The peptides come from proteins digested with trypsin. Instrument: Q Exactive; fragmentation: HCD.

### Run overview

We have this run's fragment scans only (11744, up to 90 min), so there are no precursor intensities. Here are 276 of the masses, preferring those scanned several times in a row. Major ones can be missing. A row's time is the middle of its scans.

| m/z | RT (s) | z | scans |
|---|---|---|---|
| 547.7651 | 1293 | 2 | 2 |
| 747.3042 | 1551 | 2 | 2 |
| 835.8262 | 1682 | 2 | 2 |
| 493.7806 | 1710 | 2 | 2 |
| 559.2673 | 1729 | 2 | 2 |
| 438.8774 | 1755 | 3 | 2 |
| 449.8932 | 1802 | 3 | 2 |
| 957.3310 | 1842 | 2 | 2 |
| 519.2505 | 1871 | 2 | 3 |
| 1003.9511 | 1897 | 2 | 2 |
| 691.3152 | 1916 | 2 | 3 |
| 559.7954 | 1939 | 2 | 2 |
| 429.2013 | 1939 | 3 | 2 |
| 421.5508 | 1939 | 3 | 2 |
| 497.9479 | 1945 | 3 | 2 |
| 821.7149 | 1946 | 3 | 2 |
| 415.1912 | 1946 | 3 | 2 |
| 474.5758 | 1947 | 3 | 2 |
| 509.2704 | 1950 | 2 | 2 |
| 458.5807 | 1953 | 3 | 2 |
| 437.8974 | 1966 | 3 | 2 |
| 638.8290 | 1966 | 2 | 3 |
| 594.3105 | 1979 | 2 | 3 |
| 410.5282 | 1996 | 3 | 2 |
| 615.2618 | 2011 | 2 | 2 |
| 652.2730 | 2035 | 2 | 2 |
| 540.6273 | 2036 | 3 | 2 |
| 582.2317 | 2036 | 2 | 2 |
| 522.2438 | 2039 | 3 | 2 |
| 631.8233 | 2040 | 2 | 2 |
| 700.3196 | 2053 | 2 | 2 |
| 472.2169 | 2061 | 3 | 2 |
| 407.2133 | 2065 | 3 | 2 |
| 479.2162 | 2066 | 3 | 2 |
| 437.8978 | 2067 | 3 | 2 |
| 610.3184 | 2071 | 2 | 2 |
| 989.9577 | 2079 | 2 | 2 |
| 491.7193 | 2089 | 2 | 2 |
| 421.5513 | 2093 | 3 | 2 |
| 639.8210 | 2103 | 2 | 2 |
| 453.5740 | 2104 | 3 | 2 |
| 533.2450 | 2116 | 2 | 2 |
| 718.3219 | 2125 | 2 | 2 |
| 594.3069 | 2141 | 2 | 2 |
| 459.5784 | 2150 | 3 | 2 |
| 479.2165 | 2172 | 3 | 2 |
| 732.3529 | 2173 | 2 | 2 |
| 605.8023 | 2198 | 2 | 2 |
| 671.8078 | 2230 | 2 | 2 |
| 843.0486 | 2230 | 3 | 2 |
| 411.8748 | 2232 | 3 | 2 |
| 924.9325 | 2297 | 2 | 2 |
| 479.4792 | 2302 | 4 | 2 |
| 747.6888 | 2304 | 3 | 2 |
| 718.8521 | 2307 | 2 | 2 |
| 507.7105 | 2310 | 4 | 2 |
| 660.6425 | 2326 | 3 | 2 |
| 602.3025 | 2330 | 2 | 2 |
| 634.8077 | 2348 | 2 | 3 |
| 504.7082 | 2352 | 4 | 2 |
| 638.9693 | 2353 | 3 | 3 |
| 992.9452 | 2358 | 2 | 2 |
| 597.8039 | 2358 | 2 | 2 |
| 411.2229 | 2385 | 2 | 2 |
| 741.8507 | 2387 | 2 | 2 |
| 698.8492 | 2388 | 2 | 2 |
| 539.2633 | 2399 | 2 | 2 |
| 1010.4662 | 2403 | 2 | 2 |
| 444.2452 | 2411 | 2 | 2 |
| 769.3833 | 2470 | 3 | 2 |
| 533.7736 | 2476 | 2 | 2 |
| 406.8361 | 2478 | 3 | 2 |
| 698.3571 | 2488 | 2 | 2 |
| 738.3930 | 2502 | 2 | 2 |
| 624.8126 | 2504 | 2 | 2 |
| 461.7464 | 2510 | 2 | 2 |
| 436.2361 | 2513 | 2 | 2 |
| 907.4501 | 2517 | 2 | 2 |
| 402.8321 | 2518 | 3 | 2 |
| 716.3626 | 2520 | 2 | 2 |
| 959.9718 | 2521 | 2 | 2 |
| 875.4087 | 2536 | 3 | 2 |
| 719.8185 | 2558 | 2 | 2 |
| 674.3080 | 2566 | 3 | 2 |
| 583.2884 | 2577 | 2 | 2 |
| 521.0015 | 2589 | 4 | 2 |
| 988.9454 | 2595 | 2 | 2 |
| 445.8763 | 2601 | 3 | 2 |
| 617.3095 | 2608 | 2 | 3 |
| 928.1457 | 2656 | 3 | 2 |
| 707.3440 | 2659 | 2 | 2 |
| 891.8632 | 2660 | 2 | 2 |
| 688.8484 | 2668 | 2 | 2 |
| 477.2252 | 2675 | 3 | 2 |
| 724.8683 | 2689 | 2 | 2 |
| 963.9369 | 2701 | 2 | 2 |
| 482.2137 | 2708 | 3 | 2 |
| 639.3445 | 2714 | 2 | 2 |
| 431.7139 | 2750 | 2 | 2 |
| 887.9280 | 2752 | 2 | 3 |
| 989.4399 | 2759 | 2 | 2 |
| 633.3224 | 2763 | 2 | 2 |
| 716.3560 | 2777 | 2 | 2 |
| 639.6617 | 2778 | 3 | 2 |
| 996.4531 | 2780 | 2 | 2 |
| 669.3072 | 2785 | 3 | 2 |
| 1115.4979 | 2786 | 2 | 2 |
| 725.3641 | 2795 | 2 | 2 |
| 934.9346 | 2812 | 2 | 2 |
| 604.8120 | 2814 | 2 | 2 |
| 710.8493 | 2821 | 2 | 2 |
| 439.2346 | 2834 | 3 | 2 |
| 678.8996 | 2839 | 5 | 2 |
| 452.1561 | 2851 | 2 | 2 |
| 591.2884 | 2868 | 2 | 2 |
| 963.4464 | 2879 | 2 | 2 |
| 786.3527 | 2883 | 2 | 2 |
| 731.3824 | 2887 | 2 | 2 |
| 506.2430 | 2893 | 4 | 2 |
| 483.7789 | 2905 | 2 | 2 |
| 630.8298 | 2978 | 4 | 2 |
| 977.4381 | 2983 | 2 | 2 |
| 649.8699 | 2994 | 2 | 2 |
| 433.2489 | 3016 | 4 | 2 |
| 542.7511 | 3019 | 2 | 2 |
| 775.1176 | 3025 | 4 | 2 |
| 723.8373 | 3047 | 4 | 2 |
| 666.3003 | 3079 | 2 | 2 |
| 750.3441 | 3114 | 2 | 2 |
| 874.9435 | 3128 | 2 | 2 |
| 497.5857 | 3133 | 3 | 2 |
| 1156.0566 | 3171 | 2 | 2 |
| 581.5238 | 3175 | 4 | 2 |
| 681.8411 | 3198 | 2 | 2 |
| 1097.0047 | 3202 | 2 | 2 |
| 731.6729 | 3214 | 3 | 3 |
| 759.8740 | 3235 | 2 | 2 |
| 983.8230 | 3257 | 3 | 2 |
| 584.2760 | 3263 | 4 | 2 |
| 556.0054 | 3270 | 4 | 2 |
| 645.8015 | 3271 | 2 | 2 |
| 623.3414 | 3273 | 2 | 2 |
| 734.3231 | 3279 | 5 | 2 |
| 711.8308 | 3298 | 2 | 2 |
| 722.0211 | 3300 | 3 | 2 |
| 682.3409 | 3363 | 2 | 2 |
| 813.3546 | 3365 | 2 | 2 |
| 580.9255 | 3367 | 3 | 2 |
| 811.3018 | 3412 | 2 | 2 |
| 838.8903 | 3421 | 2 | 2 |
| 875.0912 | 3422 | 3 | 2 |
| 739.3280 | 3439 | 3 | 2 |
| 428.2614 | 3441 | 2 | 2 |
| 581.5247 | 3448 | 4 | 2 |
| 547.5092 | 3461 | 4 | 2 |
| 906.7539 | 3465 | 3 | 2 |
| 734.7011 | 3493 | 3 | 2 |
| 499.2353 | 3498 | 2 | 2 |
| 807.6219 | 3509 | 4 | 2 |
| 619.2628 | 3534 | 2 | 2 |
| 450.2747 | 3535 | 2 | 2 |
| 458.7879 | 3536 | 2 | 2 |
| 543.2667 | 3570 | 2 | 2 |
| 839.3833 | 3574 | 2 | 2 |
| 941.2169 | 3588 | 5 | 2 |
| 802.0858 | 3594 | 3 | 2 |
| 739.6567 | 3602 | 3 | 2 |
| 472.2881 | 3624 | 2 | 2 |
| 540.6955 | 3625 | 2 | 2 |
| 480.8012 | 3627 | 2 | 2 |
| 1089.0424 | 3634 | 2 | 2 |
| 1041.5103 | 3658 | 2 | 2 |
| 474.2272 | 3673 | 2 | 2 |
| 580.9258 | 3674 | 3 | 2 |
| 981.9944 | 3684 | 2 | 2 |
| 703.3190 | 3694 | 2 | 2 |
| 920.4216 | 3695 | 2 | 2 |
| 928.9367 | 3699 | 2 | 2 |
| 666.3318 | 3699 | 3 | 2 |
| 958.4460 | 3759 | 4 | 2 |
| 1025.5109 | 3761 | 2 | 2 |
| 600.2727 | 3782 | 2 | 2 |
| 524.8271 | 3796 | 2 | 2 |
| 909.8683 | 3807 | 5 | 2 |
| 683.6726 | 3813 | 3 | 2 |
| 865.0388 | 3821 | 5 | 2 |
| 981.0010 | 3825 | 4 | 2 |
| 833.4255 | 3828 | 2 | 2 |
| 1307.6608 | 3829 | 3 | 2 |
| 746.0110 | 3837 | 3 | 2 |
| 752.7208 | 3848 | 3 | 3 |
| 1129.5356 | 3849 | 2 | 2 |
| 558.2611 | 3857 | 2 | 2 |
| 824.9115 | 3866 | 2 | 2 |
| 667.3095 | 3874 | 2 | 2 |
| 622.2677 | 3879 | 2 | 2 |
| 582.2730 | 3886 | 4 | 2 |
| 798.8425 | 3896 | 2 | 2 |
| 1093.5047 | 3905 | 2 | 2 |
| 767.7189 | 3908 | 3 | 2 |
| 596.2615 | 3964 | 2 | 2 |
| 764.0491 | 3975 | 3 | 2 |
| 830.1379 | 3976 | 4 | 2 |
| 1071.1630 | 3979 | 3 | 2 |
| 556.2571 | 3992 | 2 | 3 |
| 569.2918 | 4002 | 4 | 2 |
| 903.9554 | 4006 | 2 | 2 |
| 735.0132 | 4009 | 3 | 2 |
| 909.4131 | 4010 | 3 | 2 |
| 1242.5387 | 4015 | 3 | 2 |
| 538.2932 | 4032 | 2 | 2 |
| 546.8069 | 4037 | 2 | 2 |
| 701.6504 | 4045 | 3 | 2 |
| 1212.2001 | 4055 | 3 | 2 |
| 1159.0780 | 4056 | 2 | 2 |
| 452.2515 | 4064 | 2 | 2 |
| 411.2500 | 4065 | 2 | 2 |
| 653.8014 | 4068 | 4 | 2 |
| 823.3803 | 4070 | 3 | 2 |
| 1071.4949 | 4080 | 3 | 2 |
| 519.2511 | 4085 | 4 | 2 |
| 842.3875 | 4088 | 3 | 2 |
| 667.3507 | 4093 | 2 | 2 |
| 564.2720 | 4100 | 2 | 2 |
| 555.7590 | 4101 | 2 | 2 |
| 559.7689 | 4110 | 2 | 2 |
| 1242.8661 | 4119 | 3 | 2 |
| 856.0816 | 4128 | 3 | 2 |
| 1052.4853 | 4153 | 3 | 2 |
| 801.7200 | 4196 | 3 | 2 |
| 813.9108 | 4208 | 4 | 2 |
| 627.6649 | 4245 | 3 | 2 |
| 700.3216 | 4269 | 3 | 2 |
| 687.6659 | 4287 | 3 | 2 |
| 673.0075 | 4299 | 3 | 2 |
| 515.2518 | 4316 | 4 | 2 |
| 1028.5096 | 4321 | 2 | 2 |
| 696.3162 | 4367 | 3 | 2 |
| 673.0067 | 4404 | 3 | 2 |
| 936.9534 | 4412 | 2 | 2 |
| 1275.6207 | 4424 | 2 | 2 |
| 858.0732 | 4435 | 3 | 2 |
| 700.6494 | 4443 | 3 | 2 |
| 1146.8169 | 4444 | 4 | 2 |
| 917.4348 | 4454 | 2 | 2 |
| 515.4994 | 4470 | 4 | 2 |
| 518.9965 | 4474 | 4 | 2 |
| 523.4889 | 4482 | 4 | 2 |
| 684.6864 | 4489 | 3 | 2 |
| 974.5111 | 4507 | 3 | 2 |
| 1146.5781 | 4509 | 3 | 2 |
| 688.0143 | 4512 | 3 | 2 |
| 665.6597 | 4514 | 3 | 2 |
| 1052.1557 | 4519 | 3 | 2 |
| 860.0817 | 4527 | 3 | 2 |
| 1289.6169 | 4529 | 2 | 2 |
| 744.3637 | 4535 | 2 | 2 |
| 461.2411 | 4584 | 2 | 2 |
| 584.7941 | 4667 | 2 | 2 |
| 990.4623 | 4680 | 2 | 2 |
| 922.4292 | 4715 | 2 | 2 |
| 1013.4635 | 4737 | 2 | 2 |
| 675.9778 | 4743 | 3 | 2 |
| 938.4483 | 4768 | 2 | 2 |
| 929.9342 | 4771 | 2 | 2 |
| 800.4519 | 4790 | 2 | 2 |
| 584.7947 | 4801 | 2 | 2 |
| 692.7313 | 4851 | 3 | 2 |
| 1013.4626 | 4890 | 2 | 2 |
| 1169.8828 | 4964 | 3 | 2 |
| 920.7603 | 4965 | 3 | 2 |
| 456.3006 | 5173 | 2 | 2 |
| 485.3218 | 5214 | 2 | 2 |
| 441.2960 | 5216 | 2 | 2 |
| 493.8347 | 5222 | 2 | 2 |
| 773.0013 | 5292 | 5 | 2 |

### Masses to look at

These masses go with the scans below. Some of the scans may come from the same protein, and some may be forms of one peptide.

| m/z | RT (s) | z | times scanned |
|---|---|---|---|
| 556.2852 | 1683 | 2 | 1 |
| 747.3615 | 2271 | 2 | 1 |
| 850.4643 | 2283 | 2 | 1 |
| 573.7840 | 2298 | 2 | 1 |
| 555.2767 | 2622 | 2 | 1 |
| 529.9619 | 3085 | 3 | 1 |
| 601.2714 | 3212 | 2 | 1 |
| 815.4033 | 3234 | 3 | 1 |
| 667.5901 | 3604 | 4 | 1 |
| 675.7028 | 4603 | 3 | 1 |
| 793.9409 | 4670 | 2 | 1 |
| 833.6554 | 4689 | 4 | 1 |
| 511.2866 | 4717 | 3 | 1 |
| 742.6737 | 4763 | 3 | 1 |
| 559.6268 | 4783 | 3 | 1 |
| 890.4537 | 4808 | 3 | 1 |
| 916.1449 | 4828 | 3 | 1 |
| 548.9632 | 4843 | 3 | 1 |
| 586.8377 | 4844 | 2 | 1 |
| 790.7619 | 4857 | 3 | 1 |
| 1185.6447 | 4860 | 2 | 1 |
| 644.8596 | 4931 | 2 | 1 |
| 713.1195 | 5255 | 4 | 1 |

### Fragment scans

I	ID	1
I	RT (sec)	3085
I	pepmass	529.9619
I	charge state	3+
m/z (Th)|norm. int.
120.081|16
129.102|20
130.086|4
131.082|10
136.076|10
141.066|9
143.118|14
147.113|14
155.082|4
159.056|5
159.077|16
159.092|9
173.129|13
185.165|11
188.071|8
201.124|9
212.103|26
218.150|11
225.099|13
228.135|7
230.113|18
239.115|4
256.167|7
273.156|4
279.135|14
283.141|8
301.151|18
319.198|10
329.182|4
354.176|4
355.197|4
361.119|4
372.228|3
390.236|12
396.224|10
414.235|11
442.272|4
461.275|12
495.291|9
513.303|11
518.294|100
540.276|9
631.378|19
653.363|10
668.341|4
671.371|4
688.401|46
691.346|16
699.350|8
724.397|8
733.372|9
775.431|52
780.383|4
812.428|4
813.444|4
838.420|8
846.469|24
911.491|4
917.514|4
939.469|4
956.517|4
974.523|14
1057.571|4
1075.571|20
What each peak is: y1 +K at 147.113; y2 +A at 218.150; y3 +T at 319.198; y4 +A at 390.236; y5 +A at 461.275; y6 +G at 518.294; y7 +L at 631.378; y8 +G at 688.401; y9 +S at 775.431; y10 +A at 846.469; y11 +A at 917.514; y12 +G at 974.523; y13 +T at 1075.571; b2 +GT at 159.077; b3 +A at 230.113; b4 +A at 301.151; b5 +L at 414.235; b6 +V at 513.303; b8 +TG at 671.371; b10 +AA at 813.444; y1-H2O at 129.102; y1-NH3 at 130.086; y2-NH3 at 201.124; y4-H2O at 372.228; y12-H2O at 956.517; y13-H2O at 1057.571; b2-H2O at 141.066; b3-H2O at 212.103; b4-H2O at 283.141; b5-H2O at 396.224; b6-H2O at 495.291; b8-H2O at 653.363; b9-H2O at 724.397; a2 at 131.082; a4 at 273.156; internal-GLG at 228.135; internal-AAL at 256.167; internal-VTGA at 329.182
Candidate sequences: {"GTAALVTGAASGLGAATAK": "99%"}

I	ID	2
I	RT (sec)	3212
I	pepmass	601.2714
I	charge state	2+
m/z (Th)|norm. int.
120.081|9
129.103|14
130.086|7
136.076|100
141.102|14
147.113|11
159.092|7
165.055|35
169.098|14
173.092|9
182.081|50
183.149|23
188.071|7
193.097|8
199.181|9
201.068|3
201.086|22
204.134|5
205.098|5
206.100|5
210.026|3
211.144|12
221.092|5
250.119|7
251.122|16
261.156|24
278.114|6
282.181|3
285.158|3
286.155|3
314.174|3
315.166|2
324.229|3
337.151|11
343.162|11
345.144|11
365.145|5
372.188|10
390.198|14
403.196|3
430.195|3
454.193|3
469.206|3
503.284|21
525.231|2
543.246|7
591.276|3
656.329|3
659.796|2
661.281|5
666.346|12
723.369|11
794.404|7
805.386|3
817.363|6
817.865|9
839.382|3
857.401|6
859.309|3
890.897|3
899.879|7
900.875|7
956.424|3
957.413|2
What each peak is: y1 +Y at 182.081; y2 +Y at 345.144; b2 +AE at 201.086; b3 +L at 314.174; b6 +GGD at 543.246; b7 +L at 656.329; b10 +SGG at 857.401; b6-H2O at 525.231; b10-H2O at 839.382; a2 at 173.092; internal-GGY at 278.114; internal-LSGG at 315.166; internal-LGGD at 343.162; internal-SGGY at 365.145; immonium Y at 136.076
Candidate sequences: {"AELGGDLSGGYY": "99%"}

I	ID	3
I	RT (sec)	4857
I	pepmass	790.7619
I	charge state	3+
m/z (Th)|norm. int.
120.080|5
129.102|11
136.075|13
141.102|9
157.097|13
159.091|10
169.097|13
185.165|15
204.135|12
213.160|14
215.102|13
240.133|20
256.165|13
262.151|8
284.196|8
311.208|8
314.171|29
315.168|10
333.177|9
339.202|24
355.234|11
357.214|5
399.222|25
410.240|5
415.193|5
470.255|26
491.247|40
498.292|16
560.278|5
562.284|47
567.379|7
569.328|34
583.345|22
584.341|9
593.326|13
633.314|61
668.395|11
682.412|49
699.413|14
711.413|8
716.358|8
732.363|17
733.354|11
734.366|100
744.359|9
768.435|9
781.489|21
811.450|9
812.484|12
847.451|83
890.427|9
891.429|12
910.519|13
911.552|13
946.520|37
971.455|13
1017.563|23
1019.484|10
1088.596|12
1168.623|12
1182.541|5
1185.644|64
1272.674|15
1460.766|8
What each peak is: y2 +GK at 204.135; y3 +E at 333.177; y5 +GT at 491.247; y6 +A at 562.284; y7 +A at 633.314; y8 +T at 734.366; y9 +I at 847.451; y10 +V at 946.520; y11 +A at 1017.563; y12 +A at 1088.596; y13²⁺ +P at 593.326; y14 +S at 1272.674; y16 +ST at 1460.766; b2 +VD at 215.102; b3 +V at 314.171; b5 +LA at 498.292; b6 +A at 569.328; b7 +L at 682.412; b8 +V at 781.489; b9 +E at 910.519; b12 +STS at 1185.644; y1-H2O at 129.102; y3-H2O at 315.168; y8-H2O at 716.358; y13-NH3 at 1168.623; internal-PA-CO at 141.102; internal-PA at 169.097; internal-VL-CO at 185.165; internal-VL at 213.160; internal-PAA at 240.133; internal-LAA at 256.165; internal-VLA at 284.196; internal-PAAV at 339.202; internal-VLAA at 355.234; internal-ITAA at 357.214; internal-DVLA at 399.222
Candidate sequences: {"VDVLAALVESTSPAAVITAAGTEGK": "99%"}

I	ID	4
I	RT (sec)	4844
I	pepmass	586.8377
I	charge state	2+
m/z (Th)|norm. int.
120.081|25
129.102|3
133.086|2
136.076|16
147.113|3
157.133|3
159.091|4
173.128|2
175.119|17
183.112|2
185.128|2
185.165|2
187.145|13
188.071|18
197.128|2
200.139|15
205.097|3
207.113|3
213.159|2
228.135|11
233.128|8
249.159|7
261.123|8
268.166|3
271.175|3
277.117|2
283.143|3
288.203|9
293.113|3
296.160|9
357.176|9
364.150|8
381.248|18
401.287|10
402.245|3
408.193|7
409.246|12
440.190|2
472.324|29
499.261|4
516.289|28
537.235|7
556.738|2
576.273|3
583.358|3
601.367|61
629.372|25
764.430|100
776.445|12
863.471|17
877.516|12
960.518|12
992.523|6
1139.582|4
What each peak is: y1 +R at 175.119; y2 +I at 288.203; y3 +L at 401.287; y4 +A at 472.324; y5 +E at 601.367; y6 +Y at 764.430; y7 +L at 877.516; b3 +(pyro)-QLA at 296.160; b4 +L at 409.246; y2-NH3 at 271.175; y5-H2O at 583.358; b2-H2O at 207.113; a2 at 197.128; a3 at 268.166; a4 at 381.248; internal-LA-CO at 157.133; internal-LA at 185.128; internal-YE at 293.113; internal-YEA at 364.150; immonium Y at 136.076
Candidate sequences: {"(pyro)-QLALYEALIR": "99%"}

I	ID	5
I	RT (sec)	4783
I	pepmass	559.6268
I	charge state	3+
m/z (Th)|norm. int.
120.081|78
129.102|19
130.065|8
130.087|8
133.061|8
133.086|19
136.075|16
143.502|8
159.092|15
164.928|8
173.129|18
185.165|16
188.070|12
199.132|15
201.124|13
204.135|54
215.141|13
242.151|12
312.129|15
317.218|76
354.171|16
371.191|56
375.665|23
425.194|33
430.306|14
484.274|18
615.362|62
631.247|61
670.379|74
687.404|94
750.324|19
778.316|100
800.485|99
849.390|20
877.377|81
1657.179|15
What each peak is: y2 +GK at 204.135; y3 +L at 317.218; y4 +I at 430.306; y6 +QE at 687.404; y7 +L at 800.485; b3 +SSH at 312.129; b5 +TW(diox) at 631.247; b6 +F at 778.316; b7 +V at 877.377; y1-H2O at 129.102; y1-NH3 at 130.087; y6-NH3 at 670.379; a6 at 750.324; a7 at 849.390; internal-LQ at 242.151; internal-LQE at 371.191; internal-LQEI at 484.274; immonium F at 120.081; immonium W at 159.092
Candidate sequences: {"SSHTW(diox)FVLQEILGK": "85%"}

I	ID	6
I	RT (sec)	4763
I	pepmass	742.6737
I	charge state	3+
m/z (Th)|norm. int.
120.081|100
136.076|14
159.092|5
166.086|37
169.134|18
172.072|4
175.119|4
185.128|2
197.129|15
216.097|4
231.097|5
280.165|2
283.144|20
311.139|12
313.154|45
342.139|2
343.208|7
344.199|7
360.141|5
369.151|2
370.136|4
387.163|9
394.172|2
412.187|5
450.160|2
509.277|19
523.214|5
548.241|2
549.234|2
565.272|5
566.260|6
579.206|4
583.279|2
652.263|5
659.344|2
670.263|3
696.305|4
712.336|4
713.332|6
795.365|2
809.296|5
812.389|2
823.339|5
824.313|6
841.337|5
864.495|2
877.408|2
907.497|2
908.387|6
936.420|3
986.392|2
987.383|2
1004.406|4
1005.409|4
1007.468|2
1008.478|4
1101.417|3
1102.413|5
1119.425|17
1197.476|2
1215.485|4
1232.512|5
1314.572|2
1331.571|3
What each peak is: y1 +F at 166.086; y2 +F at 313.154; y4 +PV at 509.277; b2 +FY at 311.139; b3 +T at 412.187; b7 at 841.337; b8 +Y at 1004.406; b9 +D at 1119.425; b10 +L at 1232.512; b11 +V at 1331.571; b3-H2O at 394.172; b4-H2O at 523.214; b5-H2O at 652.263; b7-NH3 at 824.313; b8-H2O at 986.392; b9-H2O at 1101.417; b10-NH3 at 1215.485; a2 at 283.144; internal-PV-CO at 169.134; internal-GN at 172.072; internal-PV at 197.129; internal-NT at 216.097; internal-TE at 231.097; internal-PVF at 344.199; internal-TEE at 360.141; internal-GNNT at 387.163; internal-GNYD at 450.160; immonium F at 120.081; immonium Y at 136.076; b8 13C at 1005.409
Candidate sequences: {"FYTEEGNYDLVGNNTPVFF": "99%"}

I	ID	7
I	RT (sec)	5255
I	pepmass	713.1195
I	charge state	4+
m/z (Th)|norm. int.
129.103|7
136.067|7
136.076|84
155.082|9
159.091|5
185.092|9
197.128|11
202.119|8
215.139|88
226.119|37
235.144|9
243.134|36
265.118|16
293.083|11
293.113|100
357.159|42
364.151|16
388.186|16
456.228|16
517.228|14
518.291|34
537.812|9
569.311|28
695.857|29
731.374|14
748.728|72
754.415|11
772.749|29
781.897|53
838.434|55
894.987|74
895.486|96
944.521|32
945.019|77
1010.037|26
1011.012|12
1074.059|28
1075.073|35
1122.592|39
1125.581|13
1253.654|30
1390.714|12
What each peak is: y4 at 518.291; y6 +HV at 754.415; y9 +ELE at 1125.581; y10 +Q at 1253.654; y11 +H at 1390.714; y11²⁺ at 695.857; y12²⁺ +A at 731.374; y13²⁺ +T at 781.897; y14²⁺ +I at 838.434; y15²⁺ +L at 894.987; y16²⁺ +V at 944.521; y17²⁺ +M at 1010.037; y19²⁺ +GA at 1074.059; y20²⁺ +P at 1122.592; y20³⁺ at 748.728; b2 +EI at 243.134; b3-H2O at 388.186; b4-H2O at 517.228; a2 at 215.139; internal-PG at 155.082; internal-APG at 226.119; internal-YE-CO at 265.118; internal-YE at 293.113; internal-PGAM at 357.159; internal-YEA at 364.151; internal-PGAMV at 456.228; internal-PGAMVL at 569.311; immonium Y at 136.076; y15²⁺ 13C at 895.486
Candidate sequences: {"EIYEAPGAMVLITAHQELEHVTLER": "99%"}

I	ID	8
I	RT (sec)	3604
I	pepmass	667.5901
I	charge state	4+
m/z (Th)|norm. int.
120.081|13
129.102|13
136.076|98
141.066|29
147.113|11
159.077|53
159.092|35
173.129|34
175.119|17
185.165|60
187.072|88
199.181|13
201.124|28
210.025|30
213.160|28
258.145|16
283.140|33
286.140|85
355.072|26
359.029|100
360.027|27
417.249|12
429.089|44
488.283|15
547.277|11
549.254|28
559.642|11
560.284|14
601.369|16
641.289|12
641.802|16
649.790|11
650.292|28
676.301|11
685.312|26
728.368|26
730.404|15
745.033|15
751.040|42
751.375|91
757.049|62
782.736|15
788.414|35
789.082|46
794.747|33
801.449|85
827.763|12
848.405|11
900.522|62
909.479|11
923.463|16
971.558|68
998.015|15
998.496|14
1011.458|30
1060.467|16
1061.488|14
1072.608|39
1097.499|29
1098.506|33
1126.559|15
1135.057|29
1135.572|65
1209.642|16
What each peak is: y1 +R at 175.119; y3 +IE at 417.249; y4 +A at 488.283; y5 +L at 601.369; y6 +E at 730.404; y7 +A at 801.449; y8 +V at 900.522; y9 +A at 971.558; y10 +T at 1072.608; y11 +H at 1209.642; y15²⁺ at 788.414; y21²⁺ at 1135.057; y21³⁺ at 757.049; y22³⁺ +I at 794.747; y23³⁺ +V at 827.763; b2 +GE at 187.072; b3 +V at 286.140; b22³⁺ at 751.040; y21-NH3²⁺ at 1126.559; a2 at 159.077; a3 at 258.145; internal-IS-CO at 173.129; internal-VI-CO at 185.165; internal-IS at 201.124; internal-VI at 213.160; immonium F at 120.081; b22³⁺ 13C at 751.375
Candidate sequences: {"GEVISSTFDRPPGDHTAVAELAIER": "99%"}

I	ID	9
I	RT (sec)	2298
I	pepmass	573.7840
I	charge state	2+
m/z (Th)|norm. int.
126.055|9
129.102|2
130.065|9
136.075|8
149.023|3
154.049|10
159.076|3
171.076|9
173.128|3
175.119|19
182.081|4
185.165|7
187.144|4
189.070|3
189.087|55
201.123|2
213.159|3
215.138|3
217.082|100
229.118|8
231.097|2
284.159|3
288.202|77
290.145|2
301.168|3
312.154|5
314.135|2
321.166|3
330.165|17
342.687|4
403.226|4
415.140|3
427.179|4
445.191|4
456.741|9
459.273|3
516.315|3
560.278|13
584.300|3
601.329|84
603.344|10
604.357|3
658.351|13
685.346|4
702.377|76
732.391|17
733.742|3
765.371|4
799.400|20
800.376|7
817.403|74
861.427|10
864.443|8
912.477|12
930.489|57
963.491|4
What each peak is: y1 +R at 175.119; y2 +L at 288.202; y3 +D at 403.226; y5 +PT at 601.329; y5²⁺ at 301.168; y6 +T at 702.377; y7 +D at 817.403; y8 +L at 930.489; b2 +SE at 217.082; b3 +L at 330.165; b4 +D at 445.191; y5-NH3 at 584.300; y6-NH3 at 685.346; y6-H2O²⁺ at 342.687; y7-H2O at 799.400; y7-NH3 at 800.376; y8-H2O at 912.477; y8-H2O²⁺ at 456.741; b3-H2O at 312.154; b4-H2O at 427.179; a2 at 189.087; internal-LD-CO at 201.123; internal-LD at 229.118; internal-DTP at 314.135
Candidate sequences: {"SELDTPTDLR": "99%"}

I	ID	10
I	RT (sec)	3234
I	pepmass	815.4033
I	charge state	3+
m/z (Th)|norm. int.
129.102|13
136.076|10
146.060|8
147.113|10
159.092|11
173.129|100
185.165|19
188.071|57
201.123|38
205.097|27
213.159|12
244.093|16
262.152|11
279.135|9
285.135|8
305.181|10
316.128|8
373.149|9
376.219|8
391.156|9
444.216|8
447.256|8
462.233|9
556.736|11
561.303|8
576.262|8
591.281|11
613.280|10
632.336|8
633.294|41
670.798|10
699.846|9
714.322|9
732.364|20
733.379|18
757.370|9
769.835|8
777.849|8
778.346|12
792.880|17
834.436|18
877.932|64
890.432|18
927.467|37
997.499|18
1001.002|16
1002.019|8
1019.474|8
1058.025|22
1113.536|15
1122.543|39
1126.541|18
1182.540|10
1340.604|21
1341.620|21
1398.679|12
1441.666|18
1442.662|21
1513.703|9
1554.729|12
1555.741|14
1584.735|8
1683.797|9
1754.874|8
What each peak is: y1 +K at 147.113; y3 +GT at 305.181; y4 +A at 376.219; y5 +A at 447.256; y6 +N at 561.303; y7 +A at 632.336; y8 +T at 733.379; y9 +T at 834.436; y10 +Y at 997.499; y11 +E at 1126.541; y14 +GSK at 1398.679; y14²⁺ at 699.846; y15 +D at 1513.703; y15²⁺ at 757.370; y16 +A at 1584.735; y16²⁺ at 792.880; y18 +GL at 1754.874; y18²⁺ at 877.932; y19²⁺ +V at 927.467; y20²⁺ +F at 1001.002; y21²⁺ +N at 1058.025; y22²⁺ +E at 1122.543; b2 +TV at 201.123; b4 +EN at 444.216; b5 +F at 591.281; y1-H2O at 129.102; y22-H2O²⁺ at 1113.536; a2 at 173.129; internal-EN at 244.093; immonium Y at 136.076
Candidate sequences: {"TVENFVGLADGSKEYTTANAAGTK": "99%"}

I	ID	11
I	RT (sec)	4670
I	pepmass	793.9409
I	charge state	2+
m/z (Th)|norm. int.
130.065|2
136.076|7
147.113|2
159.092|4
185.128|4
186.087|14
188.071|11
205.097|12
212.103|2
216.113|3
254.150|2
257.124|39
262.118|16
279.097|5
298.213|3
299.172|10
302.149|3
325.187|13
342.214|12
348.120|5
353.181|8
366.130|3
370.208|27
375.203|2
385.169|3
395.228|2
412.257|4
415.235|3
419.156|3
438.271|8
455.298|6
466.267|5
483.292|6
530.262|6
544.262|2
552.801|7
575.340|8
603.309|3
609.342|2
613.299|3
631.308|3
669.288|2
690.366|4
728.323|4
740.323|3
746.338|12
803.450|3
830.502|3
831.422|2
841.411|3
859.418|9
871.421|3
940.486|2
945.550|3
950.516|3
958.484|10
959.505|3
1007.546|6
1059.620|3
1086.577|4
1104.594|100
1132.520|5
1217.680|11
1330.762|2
What each peak is: y1 +K at 147.113; y5 at 575.340; y6 +D at 690.366; y7 +I at 803.450; y8 +F at 950.516; y9 +G at 1007.546; y10 +P at 1104.594; y10²⁺ at 552.801; y11 +L at 1217.680; y11²⁺ at 609.342; y12 +L at 1330.762; b2 +AN at 186.087; b3 +A at 257.124; b4 +L at 370.208; b5 +L at 483.292; y10-H2O at 1086.577; b4-NH3 at 353.181; b5-NH3 at 466.267; a4 at 342.214; a5 at 455.298; internal-AL at 185.128; internal-GF at 205.097; internal-ALL at 298.213; internal-NAL at 299.172; internal-PGF at 302.149; internal-NALL at 412.257; internal-LPGF at 415.235; internal-PGFID at 530.262; internal-PGFIDT at 631.308
Candidate sequences: {"ANALLPGFIDTDLVK": "99%"}

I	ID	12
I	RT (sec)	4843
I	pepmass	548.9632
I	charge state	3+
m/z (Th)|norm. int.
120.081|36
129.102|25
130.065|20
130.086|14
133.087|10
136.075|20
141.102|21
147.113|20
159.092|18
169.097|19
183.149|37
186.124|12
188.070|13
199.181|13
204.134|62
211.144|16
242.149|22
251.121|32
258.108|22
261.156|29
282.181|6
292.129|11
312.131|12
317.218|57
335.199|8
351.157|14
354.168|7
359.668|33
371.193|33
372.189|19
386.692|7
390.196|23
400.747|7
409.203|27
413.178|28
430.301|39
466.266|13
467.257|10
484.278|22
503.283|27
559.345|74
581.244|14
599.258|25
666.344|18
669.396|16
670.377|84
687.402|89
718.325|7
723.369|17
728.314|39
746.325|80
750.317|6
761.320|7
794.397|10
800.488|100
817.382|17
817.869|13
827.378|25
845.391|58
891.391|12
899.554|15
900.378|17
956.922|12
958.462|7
Compared with scan 5, the neutral mass is about 31.99 Da lighter. Shared peaks include that scan's b3, y2, y3, y4, y6 and y7. Moved by the same mass: scan 5's b5 to 599.258, b6 to 746.325, b7 to 845.391.
What each peak is: y1 +K at 147.113; y2 +G at 204.134; y3 +L at 317.218; y4 +I at 430.301; y5 +E at 559.345; y6 +Q at 687.402; y7 +L at 800.488; y7²⁺ at 400.747; y8 +V at 899.554; b3 +SSH at 312.131; b4 +T at 413.178; b5 +W at 599.258; b6 +F at 746.325; b7 +V at 845.391; y1-H2O at 129.102; y1-NH3 at 130.086; y2-H2O at 186.124; y6-H2O at 669.396; y6-NH3 at 670.377; y6-H2O²⁺ at 335.199; b5-H2O at 581.244; b6-H2O at 728.314; b7-H2O at 827.378; a6 at 718.325; internal-LQ at 242.149; internal-QE at 258.108; internal-LQE at 371.193; internal-LQEI at 484.278; immonium F at 120.081; immonium W at 159.092
Candidate sequences: {"SSHTWFVLQEILGK": "99%"}

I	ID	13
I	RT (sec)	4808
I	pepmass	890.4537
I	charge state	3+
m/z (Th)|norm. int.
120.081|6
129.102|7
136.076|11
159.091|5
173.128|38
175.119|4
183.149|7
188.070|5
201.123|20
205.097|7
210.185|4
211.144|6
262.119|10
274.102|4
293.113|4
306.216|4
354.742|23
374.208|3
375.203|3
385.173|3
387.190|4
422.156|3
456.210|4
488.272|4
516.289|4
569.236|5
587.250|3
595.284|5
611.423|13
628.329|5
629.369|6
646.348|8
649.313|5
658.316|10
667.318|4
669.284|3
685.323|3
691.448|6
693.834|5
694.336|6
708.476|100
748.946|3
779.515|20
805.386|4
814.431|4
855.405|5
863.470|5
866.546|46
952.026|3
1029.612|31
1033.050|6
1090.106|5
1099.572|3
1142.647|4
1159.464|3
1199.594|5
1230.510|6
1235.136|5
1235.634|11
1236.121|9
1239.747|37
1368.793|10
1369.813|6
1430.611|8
What each peak is: y1 +R at 175.119; y5 at 611.423; y5²⁺ at 306.216; y6 +P at 708.476; y6²⁺ at 354.742; y7 +A at 779.515; y8 +S at 866.546; y9 +Y at 1029.612; y11 +PL at 1239.747; y12 +E at 1368.793; y13²⁺ +K at 748.946; y17²⁺ at 1033.050; y20²⁺ +DSM at 1199.594; b2 +SI at 201.123; b4 +AD at 387.190; b12 at 1430.611; y6-NH3 at 691.448; b5-H2O at 456.210; b6-H2O at 587.250; a2 at 173.128; internal-PL-CO at 183.149; internal-PL at 211.144; internal-ADS at 274.102; internal-YE at 293.113; internal-PLY at 374.208; internal-YEE at 422.156; immonium F at 120.081; immonium Y at 136.076
Candidate sequences: {"SIADSMYEEFKEPLYSAPPLLLR": "99%"}

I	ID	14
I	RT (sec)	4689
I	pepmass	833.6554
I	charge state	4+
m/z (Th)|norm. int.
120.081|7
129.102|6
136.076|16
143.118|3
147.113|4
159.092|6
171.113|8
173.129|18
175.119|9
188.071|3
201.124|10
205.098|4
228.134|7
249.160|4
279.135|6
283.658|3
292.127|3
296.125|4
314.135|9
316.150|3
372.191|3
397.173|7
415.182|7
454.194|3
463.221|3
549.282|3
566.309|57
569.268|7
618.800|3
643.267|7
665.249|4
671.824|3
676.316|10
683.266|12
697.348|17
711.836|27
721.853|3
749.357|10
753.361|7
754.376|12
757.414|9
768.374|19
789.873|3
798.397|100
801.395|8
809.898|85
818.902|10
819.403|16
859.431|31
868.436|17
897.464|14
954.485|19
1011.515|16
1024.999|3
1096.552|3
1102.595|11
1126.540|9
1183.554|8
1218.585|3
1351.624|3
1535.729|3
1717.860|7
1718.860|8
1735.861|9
What each peak is: y1 +R at 175.119; y4 +PFF at 566.309; y4²⁺ at 283.658; y5 +M at 697.348; y6 +T at 798.397; y7 +V at 897.464; y8 +G at 954.485; y9 +G at 1011.515; b4 at 463.221; b10²⁺ at 569.268; b11²⁺ +V at 618.800; b12 +D at 1351.624; b12²⁺ at 676.316; b13²⁺ +A at 711.836; b14²⁺ +L at 768.374; b15²⁺ +T at 818.902; b16 +V at 1735.861; b16²⁺ at 868.436; b19²⁺ +PTD at 1024.999; y4-NH3 at 549.282; y15-H2O²⁺ at 789.873; b11-H2O at 1218.585; b15-H2O²⁺ at 809.898; b16-H2O at 1717.860; b16-H2O²⁺ at 859.431; a2 at 249.160; internal-TV-CO at 173.129; internal-TV at 201.124; internal-PTD-H2O at 296.125; internal-PTD at 314.135; internal-PTDT at 415.182; immonium F at 120.081; immonium Y at 136.076; b15²⁺ 13C at 819.403; b16-H2O 13C at 1718.860
Candidate sequences: {"LYDALHTGEHVDALTVPTDTGNGGVTMPFFR": "99%"}

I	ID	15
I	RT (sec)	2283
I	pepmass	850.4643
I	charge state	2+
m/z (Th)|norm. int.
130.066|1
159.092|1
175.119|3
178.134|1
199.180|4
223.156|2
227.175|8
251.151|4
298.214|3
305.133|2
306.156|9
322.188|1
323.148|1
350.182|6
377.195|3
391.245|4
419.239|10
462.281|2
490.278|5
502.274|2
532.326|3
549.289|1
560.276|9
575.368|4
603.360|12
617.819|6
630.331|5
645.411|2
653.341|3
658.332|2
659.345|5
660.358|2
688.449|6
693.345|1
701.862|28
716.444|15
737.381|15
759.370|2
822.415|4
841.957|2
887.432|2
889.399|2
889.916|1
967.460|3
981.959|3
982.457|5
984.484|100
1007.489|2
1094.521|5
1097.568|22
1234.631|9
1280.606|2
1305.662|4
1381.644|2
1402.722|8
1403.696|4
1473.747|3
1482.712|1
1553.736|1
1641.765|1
What each peak is: y1 +R at 175.119; y4 +AQQ at 502.274; y5 +Q at 630.331; y6 +E at 759.370; y7 +Q at 887.432; y8 +P at 984.484; y9 +L at 1097.568; y9²⁺ at 549.289; y10 +H at 1234.631; y10²⁺ at 617.819; y11 +A at 1305.662; y11²⁺ at 653.341; y12 +P at 1402.722; y12²⁺ at 701.862; y13 +A at 1473.747; y13²⁺ at 737.381; b2 +IL at 227.175; b3 +A at 298.214; b6 +PAH at 603.360; b7 +L at 716.444; y8-NH3 at 967.460; y12-NH3²⁺ at 693.345; b9-H2O²⁺ at 462.281; a2 at 199.180; a6 at 575.368; a7 at 688.449; p-NH3²⁺ at 841.957; internal-HL-CO at 223.156; internal-HL at 251.151; internal-PAH at 306.156; internal-AHL at 322.188; internal-APAH at 377.195; internal-PAHL at 419.239
Candidate sequences: {"ILAPAHLPQEQAQQR": "99%"}

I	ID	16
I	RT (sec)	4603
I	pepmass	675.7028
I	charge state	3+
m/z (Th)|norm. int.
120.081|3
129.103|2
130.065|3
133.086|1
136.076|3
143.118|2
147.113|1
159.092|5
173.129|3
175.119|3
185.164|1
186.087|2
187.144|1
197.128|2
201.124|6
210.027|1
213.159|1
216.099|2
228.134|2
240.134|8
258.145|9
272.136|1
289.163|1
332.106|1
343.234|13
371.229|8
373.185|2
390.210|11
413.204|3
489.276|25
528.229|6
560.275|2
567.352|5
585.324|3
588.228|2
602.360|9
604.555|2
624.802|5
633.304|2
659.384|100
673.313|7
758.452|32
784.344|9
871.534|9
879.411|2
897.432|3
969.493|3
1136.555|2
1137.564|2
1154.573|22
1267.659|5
What each peak is: y1 +R at 175.119; y2 +N at 289.163; y3 +T at 390.210; y4 +V at 489.276; y5 +I at 602.360; y6 +G at 659.384; y7 +V at 758.452; y8 +L at 871.534; b2 +IS at 201.124; b3 +G at 258.145; b4 +L at 371.229; b6 +PV at 567.352; b10 at 969.493; b12 +GQ at 1154.573; b13 +L at 1267.659; y2-NH3 at 272.136; y3-NH3 at 373.185; b3-H2O at 240.134; b12-H2O at 1136.555; a2 at 173.129; a4 at 343.234; internal-LV-CO at 185.164; internal-GQ at 186.087; internal-PV at 197.128; internal-LV at 213.159; internal-TN at 216.099; internal-TDD at 332.106; internal-PVTD at 413.204; internal-PVTDD at 528.229; b12-H2O 13C at 1137.564
Candidate sequences: {"ISGLPVTDDAGQLVGIVTNR": "99%"}

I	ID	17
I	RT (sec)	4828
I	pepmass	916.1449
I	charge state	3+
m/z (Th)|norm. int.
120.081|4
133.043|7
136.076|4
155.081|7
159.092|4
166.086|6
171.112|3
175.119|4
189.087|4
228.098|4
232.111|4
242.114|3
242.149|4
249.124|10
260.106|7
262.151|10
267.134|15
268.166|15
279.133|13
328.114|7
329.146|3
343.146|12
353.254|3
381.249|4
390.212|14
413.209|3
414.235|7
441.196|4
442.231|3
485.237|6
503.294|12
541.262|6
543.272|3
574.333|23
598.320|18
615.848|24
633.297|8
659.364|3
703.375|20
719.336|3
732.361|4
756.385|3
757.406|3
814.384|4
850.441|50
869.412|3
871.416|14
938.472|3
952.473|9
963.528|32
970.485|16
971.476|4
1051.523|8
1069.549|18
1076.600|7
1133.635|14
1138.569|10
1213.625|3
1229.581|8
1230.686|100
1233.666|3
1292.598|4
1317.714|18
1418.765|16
What each peak is: y1 +R at 175.119; y2 +S at 262.151; y3 +Q at 390.212; y4 +L at 503.294; y5 +A at 574.333; y6 +E at 703.375; y7 +F at 850.441; y8 +L at 963.528; y9 +L at 1076.600; y10 +G at 1133.635; y11 +P at 1230.686; y11²⁺ at 615.848; y12 +S at 1317.714; y12²⁺ at 659.364; y13 +T at 1418.765; b2 +LG at 171.112; b5 +EQG at 485.237; b6 +I at 598.320; b8 +SA at 756.385; b9 +D at 871.416; b10 +V at 970.485; b11 +V at 1069.549; b12 +C(cam) at 1229.581; b10-H2O at 952.473; internal-PG at 155.081; internal-TS at 189.087; internal-VC(cam)-CO at 232.111; internal-SPG at 242.114; internal-LQ at 242.149; internal-VC(cam) at 260.106; internal-PGL at 268.166; internal-PGLL at 381.249; internal-EALQ at 442.231; immonium F at 120.081; immonium C(cam) at 133.043
Candidate sequences: {"LGEQGISADVVC(cam)VTSPGLLFEALQSR": "99%"}

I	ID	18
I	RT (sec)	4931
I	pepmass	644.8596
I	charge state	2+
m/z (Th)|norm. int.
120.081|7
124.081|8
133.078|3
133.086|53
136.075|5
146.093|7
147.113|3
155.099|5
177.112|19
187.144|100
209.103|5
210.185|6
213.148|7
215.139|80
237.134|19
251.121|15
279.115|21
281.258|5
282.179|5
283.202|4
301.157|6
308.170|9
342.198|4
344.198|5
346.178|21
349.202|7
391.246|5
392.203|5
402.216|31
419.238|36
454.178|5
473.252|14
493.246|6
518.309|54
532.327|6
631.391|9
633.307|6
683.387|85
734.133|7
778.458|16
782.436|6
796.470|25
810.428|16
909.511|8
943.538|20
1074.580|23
What each peak is: y3 +HVF at 402.216; y4 +A at 473.252; y6 +PL at 683.387; y6²⁺ at 342.198; y7 +L at 796.470; y8 +F at 943.538; y9 +M at 1074.580; b2 +TL at 215.139; b3 +M at 346.178; b4 +F at 493.246; a2 at 187.144; internal-AH at 209.103; internal-HV at 237.134; internal-MF-CO at 251.121; internal-MF at 279.115; internal-PLA at 282.179; internal-AHV at 308.170; internal-LMF at 392.203; internal-PLAH at 419.238; internal-PLAHV at 518.309; immonium F at 120.081
Candidate sequences: {"TLMFLPLAHVF": "99%"}

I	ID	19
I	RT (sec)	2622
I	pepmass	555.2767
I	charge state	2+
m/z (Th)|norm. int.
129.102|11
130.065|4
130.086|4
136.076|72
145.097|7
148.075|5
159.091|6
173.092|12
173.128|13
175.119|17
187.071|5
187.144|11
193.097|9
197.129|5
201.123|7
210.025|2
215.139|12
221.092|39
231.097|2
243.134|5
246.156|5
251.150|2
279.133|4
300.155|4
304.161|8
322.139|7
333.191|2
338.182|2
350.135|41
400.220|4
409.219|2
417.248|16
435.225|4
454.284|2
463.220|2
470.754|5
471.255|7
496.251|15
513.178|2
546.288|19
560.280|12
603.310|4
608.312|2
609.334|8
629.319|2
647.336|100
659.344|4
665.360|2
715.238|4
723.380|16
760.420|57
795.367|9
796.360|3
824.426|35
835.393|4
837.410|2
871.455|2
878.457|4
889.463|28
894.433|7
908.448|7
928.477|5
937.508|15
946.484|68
What each peak is: y1 +R at 175.119; y2 +E at 304.161; y3 +L at 417.248; y4 +E at 546.288; y5 +T at 647.336; y6 +I at 760.420; y7 +E at 889.463; y8 +G at 946.484; b2 +YG at 221.092; b3 +E at 350.135; b4 +I at 463.220; y3-NH3 at 400.220; y5-H2O at 629.319; y7-H2O at 871.455; y8-H2O at 928.477; a2 at 193.097; a3 at 322.139; a4 at 435.225; internal-GE at 187.071; internal-IT-CO at 187.144; internal-IT-H2O at 197.129; internal-IT at 215.139; internal-TE at 231.097; internal-EI at 243.134; internal-GEI at 300.155; immonium Y at 136.076
Candidate sequences: {"YGEITELER": "99%"}
Probable co-eluting peptide: TAITNISAYR, charge 2, m/z 555.30; its peaks: b2 at 173.092; y2 at 338.182; y3 at 409.219; y4 at 496.251; y5 at 609.334; y6 at 723.380; y7 at 824.426; y8 at 937.508

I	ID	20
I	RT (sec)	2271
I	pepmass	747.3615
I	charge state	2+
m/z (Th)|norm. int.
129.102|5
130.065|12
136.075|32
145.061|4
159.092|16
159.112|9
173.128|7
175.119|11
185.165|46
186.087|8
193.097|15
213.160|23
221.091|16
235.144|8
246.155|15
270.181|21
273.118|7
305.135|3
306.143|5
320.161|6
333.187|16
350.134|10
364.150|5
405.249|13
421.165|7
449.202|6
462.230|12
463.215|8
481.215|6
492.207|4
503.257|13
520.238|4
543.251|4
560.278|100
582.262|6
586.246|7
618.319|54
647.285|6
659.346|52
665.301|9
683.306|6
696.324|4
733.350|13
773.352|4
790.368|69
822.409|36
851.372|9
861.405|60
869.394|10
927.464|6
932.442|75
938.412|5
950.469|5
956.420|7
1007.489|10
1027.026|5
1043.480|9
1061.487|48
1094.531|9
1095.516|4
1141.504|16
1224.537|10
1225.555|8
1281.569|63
What each peak is: y1 +R at 175.119; y3 +TG at 333.187; y4 +E at 462.230; y6 +GV at 618.319; y7 +D at 733.350; y8 +G at 790.368; y9 +A at 861.405; y10 +A at 932.442; y11 +E at 1061.487; y12 +Y at 1224.537; y13 +G at 1281.569; b2 +LV at 213.160; b3 +G at 270.181; y11-H2O at 1043.480; a2 at 185.165; internal-GY-CO at 193.097; internal-GY at 221.091; internal-VGY at 320.161; internal-GYE at 350.134; internal-YEA at 364.150; internal-VGYE at 449.202; immonium Y at 136.075
Candidate sequences: {"LVGYEAAGDGVETGR": "99%"}

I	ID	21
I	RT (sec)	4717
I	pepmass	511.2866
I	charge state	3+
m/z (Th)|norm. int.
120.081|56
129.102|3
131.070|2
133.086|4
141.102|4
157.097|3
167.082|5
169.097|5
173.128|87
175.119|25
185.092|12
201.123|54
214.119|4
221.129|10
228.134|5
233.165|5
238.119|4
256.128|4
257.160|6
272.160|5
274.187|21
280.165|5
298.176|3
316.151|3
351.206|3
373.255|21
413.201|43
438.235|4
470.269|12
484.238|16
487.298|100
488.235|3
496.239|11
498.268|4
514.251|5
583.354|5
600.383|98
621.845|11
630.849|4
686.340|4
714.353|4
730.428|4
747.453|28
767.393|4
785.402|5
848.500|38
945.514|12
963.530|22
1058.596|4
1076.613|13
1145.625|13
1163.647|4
What each peak is: y1 +R at 175.119; y2 +V at 274.187; y3 +V at 373.255; y4 +N at 487.298; y5 +L at 600.383; y6 +F at 747.453; y7 +T at 848.500; y8 +D at 963.530; y9 +L at 1076.613; y10 +S at 1163.647; y11²⁺ +P at 630.849; b2 +TV at 201.123; b3 +A at 272.160; b8 at 785.402; y2-NH3 at 257.160; y4-NH3 at 470.269; y5-NH3 at 583.354; y6-NH3 at 730.428; y8-H2O at 945.514; y9-H2O at 1058.596; y10-H2O at 1145.625; y11-H2O²⁺ at 621.845; b4-H2O at 351.206; b5-H2O at 438.235; b8-H2O at 767.393; a2 at 173.128; internal-AP-CO at 141.102; internal-PS-CO at 157.097; internal-PS-H2O at 167.082; internal-AP at 169.097; internal-PS at 185.092; internal-NV at 214.119; internal-LN at 228.134; internal-APS-H2O at 238.119; internal-APS at 256.128; internal-PSL-H2O at 280.165; internal-PSL at 298.176; internal-SLD at 316.151; internal-PSLD at 413.201; internal-PSLDT at 514.251; immonium F at 120.081
Candidate sequences: {"TVAPSLDTFLNVVR": "99%"}

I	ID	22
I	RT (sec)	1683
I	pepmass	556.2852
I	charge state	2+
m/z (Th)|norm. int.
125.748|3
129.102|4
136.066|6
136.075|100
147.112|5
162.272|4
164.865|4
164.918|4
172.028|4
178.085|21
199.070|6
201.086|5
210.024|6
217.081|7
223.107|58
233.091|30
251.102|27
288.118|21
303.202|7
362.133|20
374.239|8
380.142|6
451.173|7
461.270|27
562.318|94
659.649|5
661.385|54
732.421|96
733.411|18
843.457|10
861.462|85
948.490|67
What each peak is: y1 +K at 147.112; y3 +GV at 303.202; y4 +A at 374.239; y5 +S at 461.270; y6 +T at 562.318; y7 +V at 661.385; y8 +A at 732.421; y9 +E at 861.462; y10 +S at 948.490; b2 +YS at 251.102; b3 +E at 380.142; y1-H2O at 129.102; y9-H2O at 843.457; b2-H2O at 233.091; b3-H2O at 362.133; a2 at 223.107; internal-SE-H2O at 199.070; internal-EA at 201.086; internal-SE at 217.081; internal-SEA at 288.118; immonium Y at 136.075
Candidate sequences: {"YSEAVTSAGVK": "99%"}

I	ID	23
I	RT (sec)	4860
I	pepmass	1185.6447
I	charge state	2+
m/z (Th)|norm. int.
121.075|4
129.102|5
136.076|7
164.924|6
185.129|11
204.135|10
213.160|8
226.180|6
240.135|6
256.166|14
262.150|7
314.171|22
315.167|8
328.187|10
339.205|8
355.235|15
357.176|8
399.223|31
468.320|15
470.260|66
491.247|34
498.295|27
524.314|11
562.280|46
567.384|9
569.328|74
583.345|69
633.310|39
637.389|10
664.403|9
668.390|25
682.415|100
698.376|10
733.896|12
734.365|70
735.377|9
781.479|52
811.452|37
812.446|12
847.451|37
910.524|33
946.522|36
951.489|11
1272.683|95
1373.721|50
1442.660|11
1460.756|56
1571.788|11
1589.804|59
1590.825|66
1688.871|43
The same neutral mass as scan 3, in a different charge state and at about the same time. Shared peaks include that scan's y5, y6, y7, y8, y9, y10, y14 and y16.
What each peak is: y2 +GK at 204.135; y5 +GTE at 491.247; y6 +A at 562.280; y7 +A at 633.310; y8 +T at 734.365; y9 +I at 847.451; y10 +V at 946.522; y14 at 1272.683; y15 +T at 1373.721; y16 +S at 1460.756; y17 +E at 1589.804; y18 +V at 1688.871; b3 +VDV at 314.171; b5 +LA at 498.295; b6 +A at 569.328; b7 +L at 682.415; b8 +V at 781.479; b9 +E at 910.524; y1-H2O at 129.102; y3-H2O at 315.167; y17-H2O at 1571.788; b7-H2O at 664.403; internal-LA at 185.129; internal-VL at 213.160; internal-PAA at 240.135; internal-LAA at 256.166; internal-DVL at 328.187; internal-PAAV at 339.205; internal-VLAA at 355.235; internal-TSPA at 357.176; internal-DVLA at 399.223
Candidate sequences: {"VDVLAALVESTSPAAVITAAGTEGK": "99%"}

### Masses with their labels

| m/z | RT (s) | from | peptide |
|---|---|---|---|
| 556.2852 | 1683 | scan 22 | YSEAVTSAGVK |
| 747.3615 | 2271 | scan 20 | LVGYEAAGDGVETGR |
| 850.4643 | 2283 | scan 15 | ILAPAHLPQEQAQQR |
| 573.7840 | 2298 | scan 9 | SELDTPTDLR |
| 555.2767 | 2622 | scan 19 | YGEITELER |
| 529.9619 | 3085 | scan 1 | GTAALVTGAASGLGAATAK |
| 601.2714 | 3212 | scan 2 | AELGGDLSGGYY |
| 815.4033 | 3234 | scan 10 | TVENFVGLADGSKEYTTANAAGTK |
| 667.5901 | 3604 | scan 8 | GEVISSTFDRPPGDHTAVAELAIER |
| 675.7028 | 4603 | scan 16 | ISGLPVTDDAGQLVGIVTNR |
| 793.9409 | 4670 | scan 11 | ANALLPGFIDTDLVK |
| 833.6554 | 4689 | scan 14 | LYDALHTGEHVDALTVPTDTGNGGVTMPFFR |
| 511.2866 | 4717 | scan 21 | TVAPSLDTFLNVVR |
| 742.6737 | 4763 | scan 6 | FYTEEGNYDLVGNNTPVFF |
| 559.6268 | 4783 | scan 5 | SSHTW(diox)FVLQEILGK |
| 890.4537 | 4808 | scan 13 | SIADSMYEEFKEPLYSAPPLLLR |
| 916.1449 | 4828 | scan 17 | LGEQGISADVVC(cam)VTSPGLLFEALQSR |
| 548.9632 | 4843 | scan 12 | SSHTWFVLQEILGK |
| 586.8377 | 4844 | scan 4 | (pyro)-QLALYEALIR |
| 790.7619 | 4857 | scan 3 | VDVLAALVESTSPAAVITAAGTEGK |
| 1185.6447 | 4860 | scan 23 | VDVLAALVESTSPAAVITAAGTEGK |
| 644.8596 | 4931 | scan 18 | TLMFLPLAHVF |
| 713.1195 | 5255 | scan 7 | EIYEAPGAMVLITAHQELEHVTLER |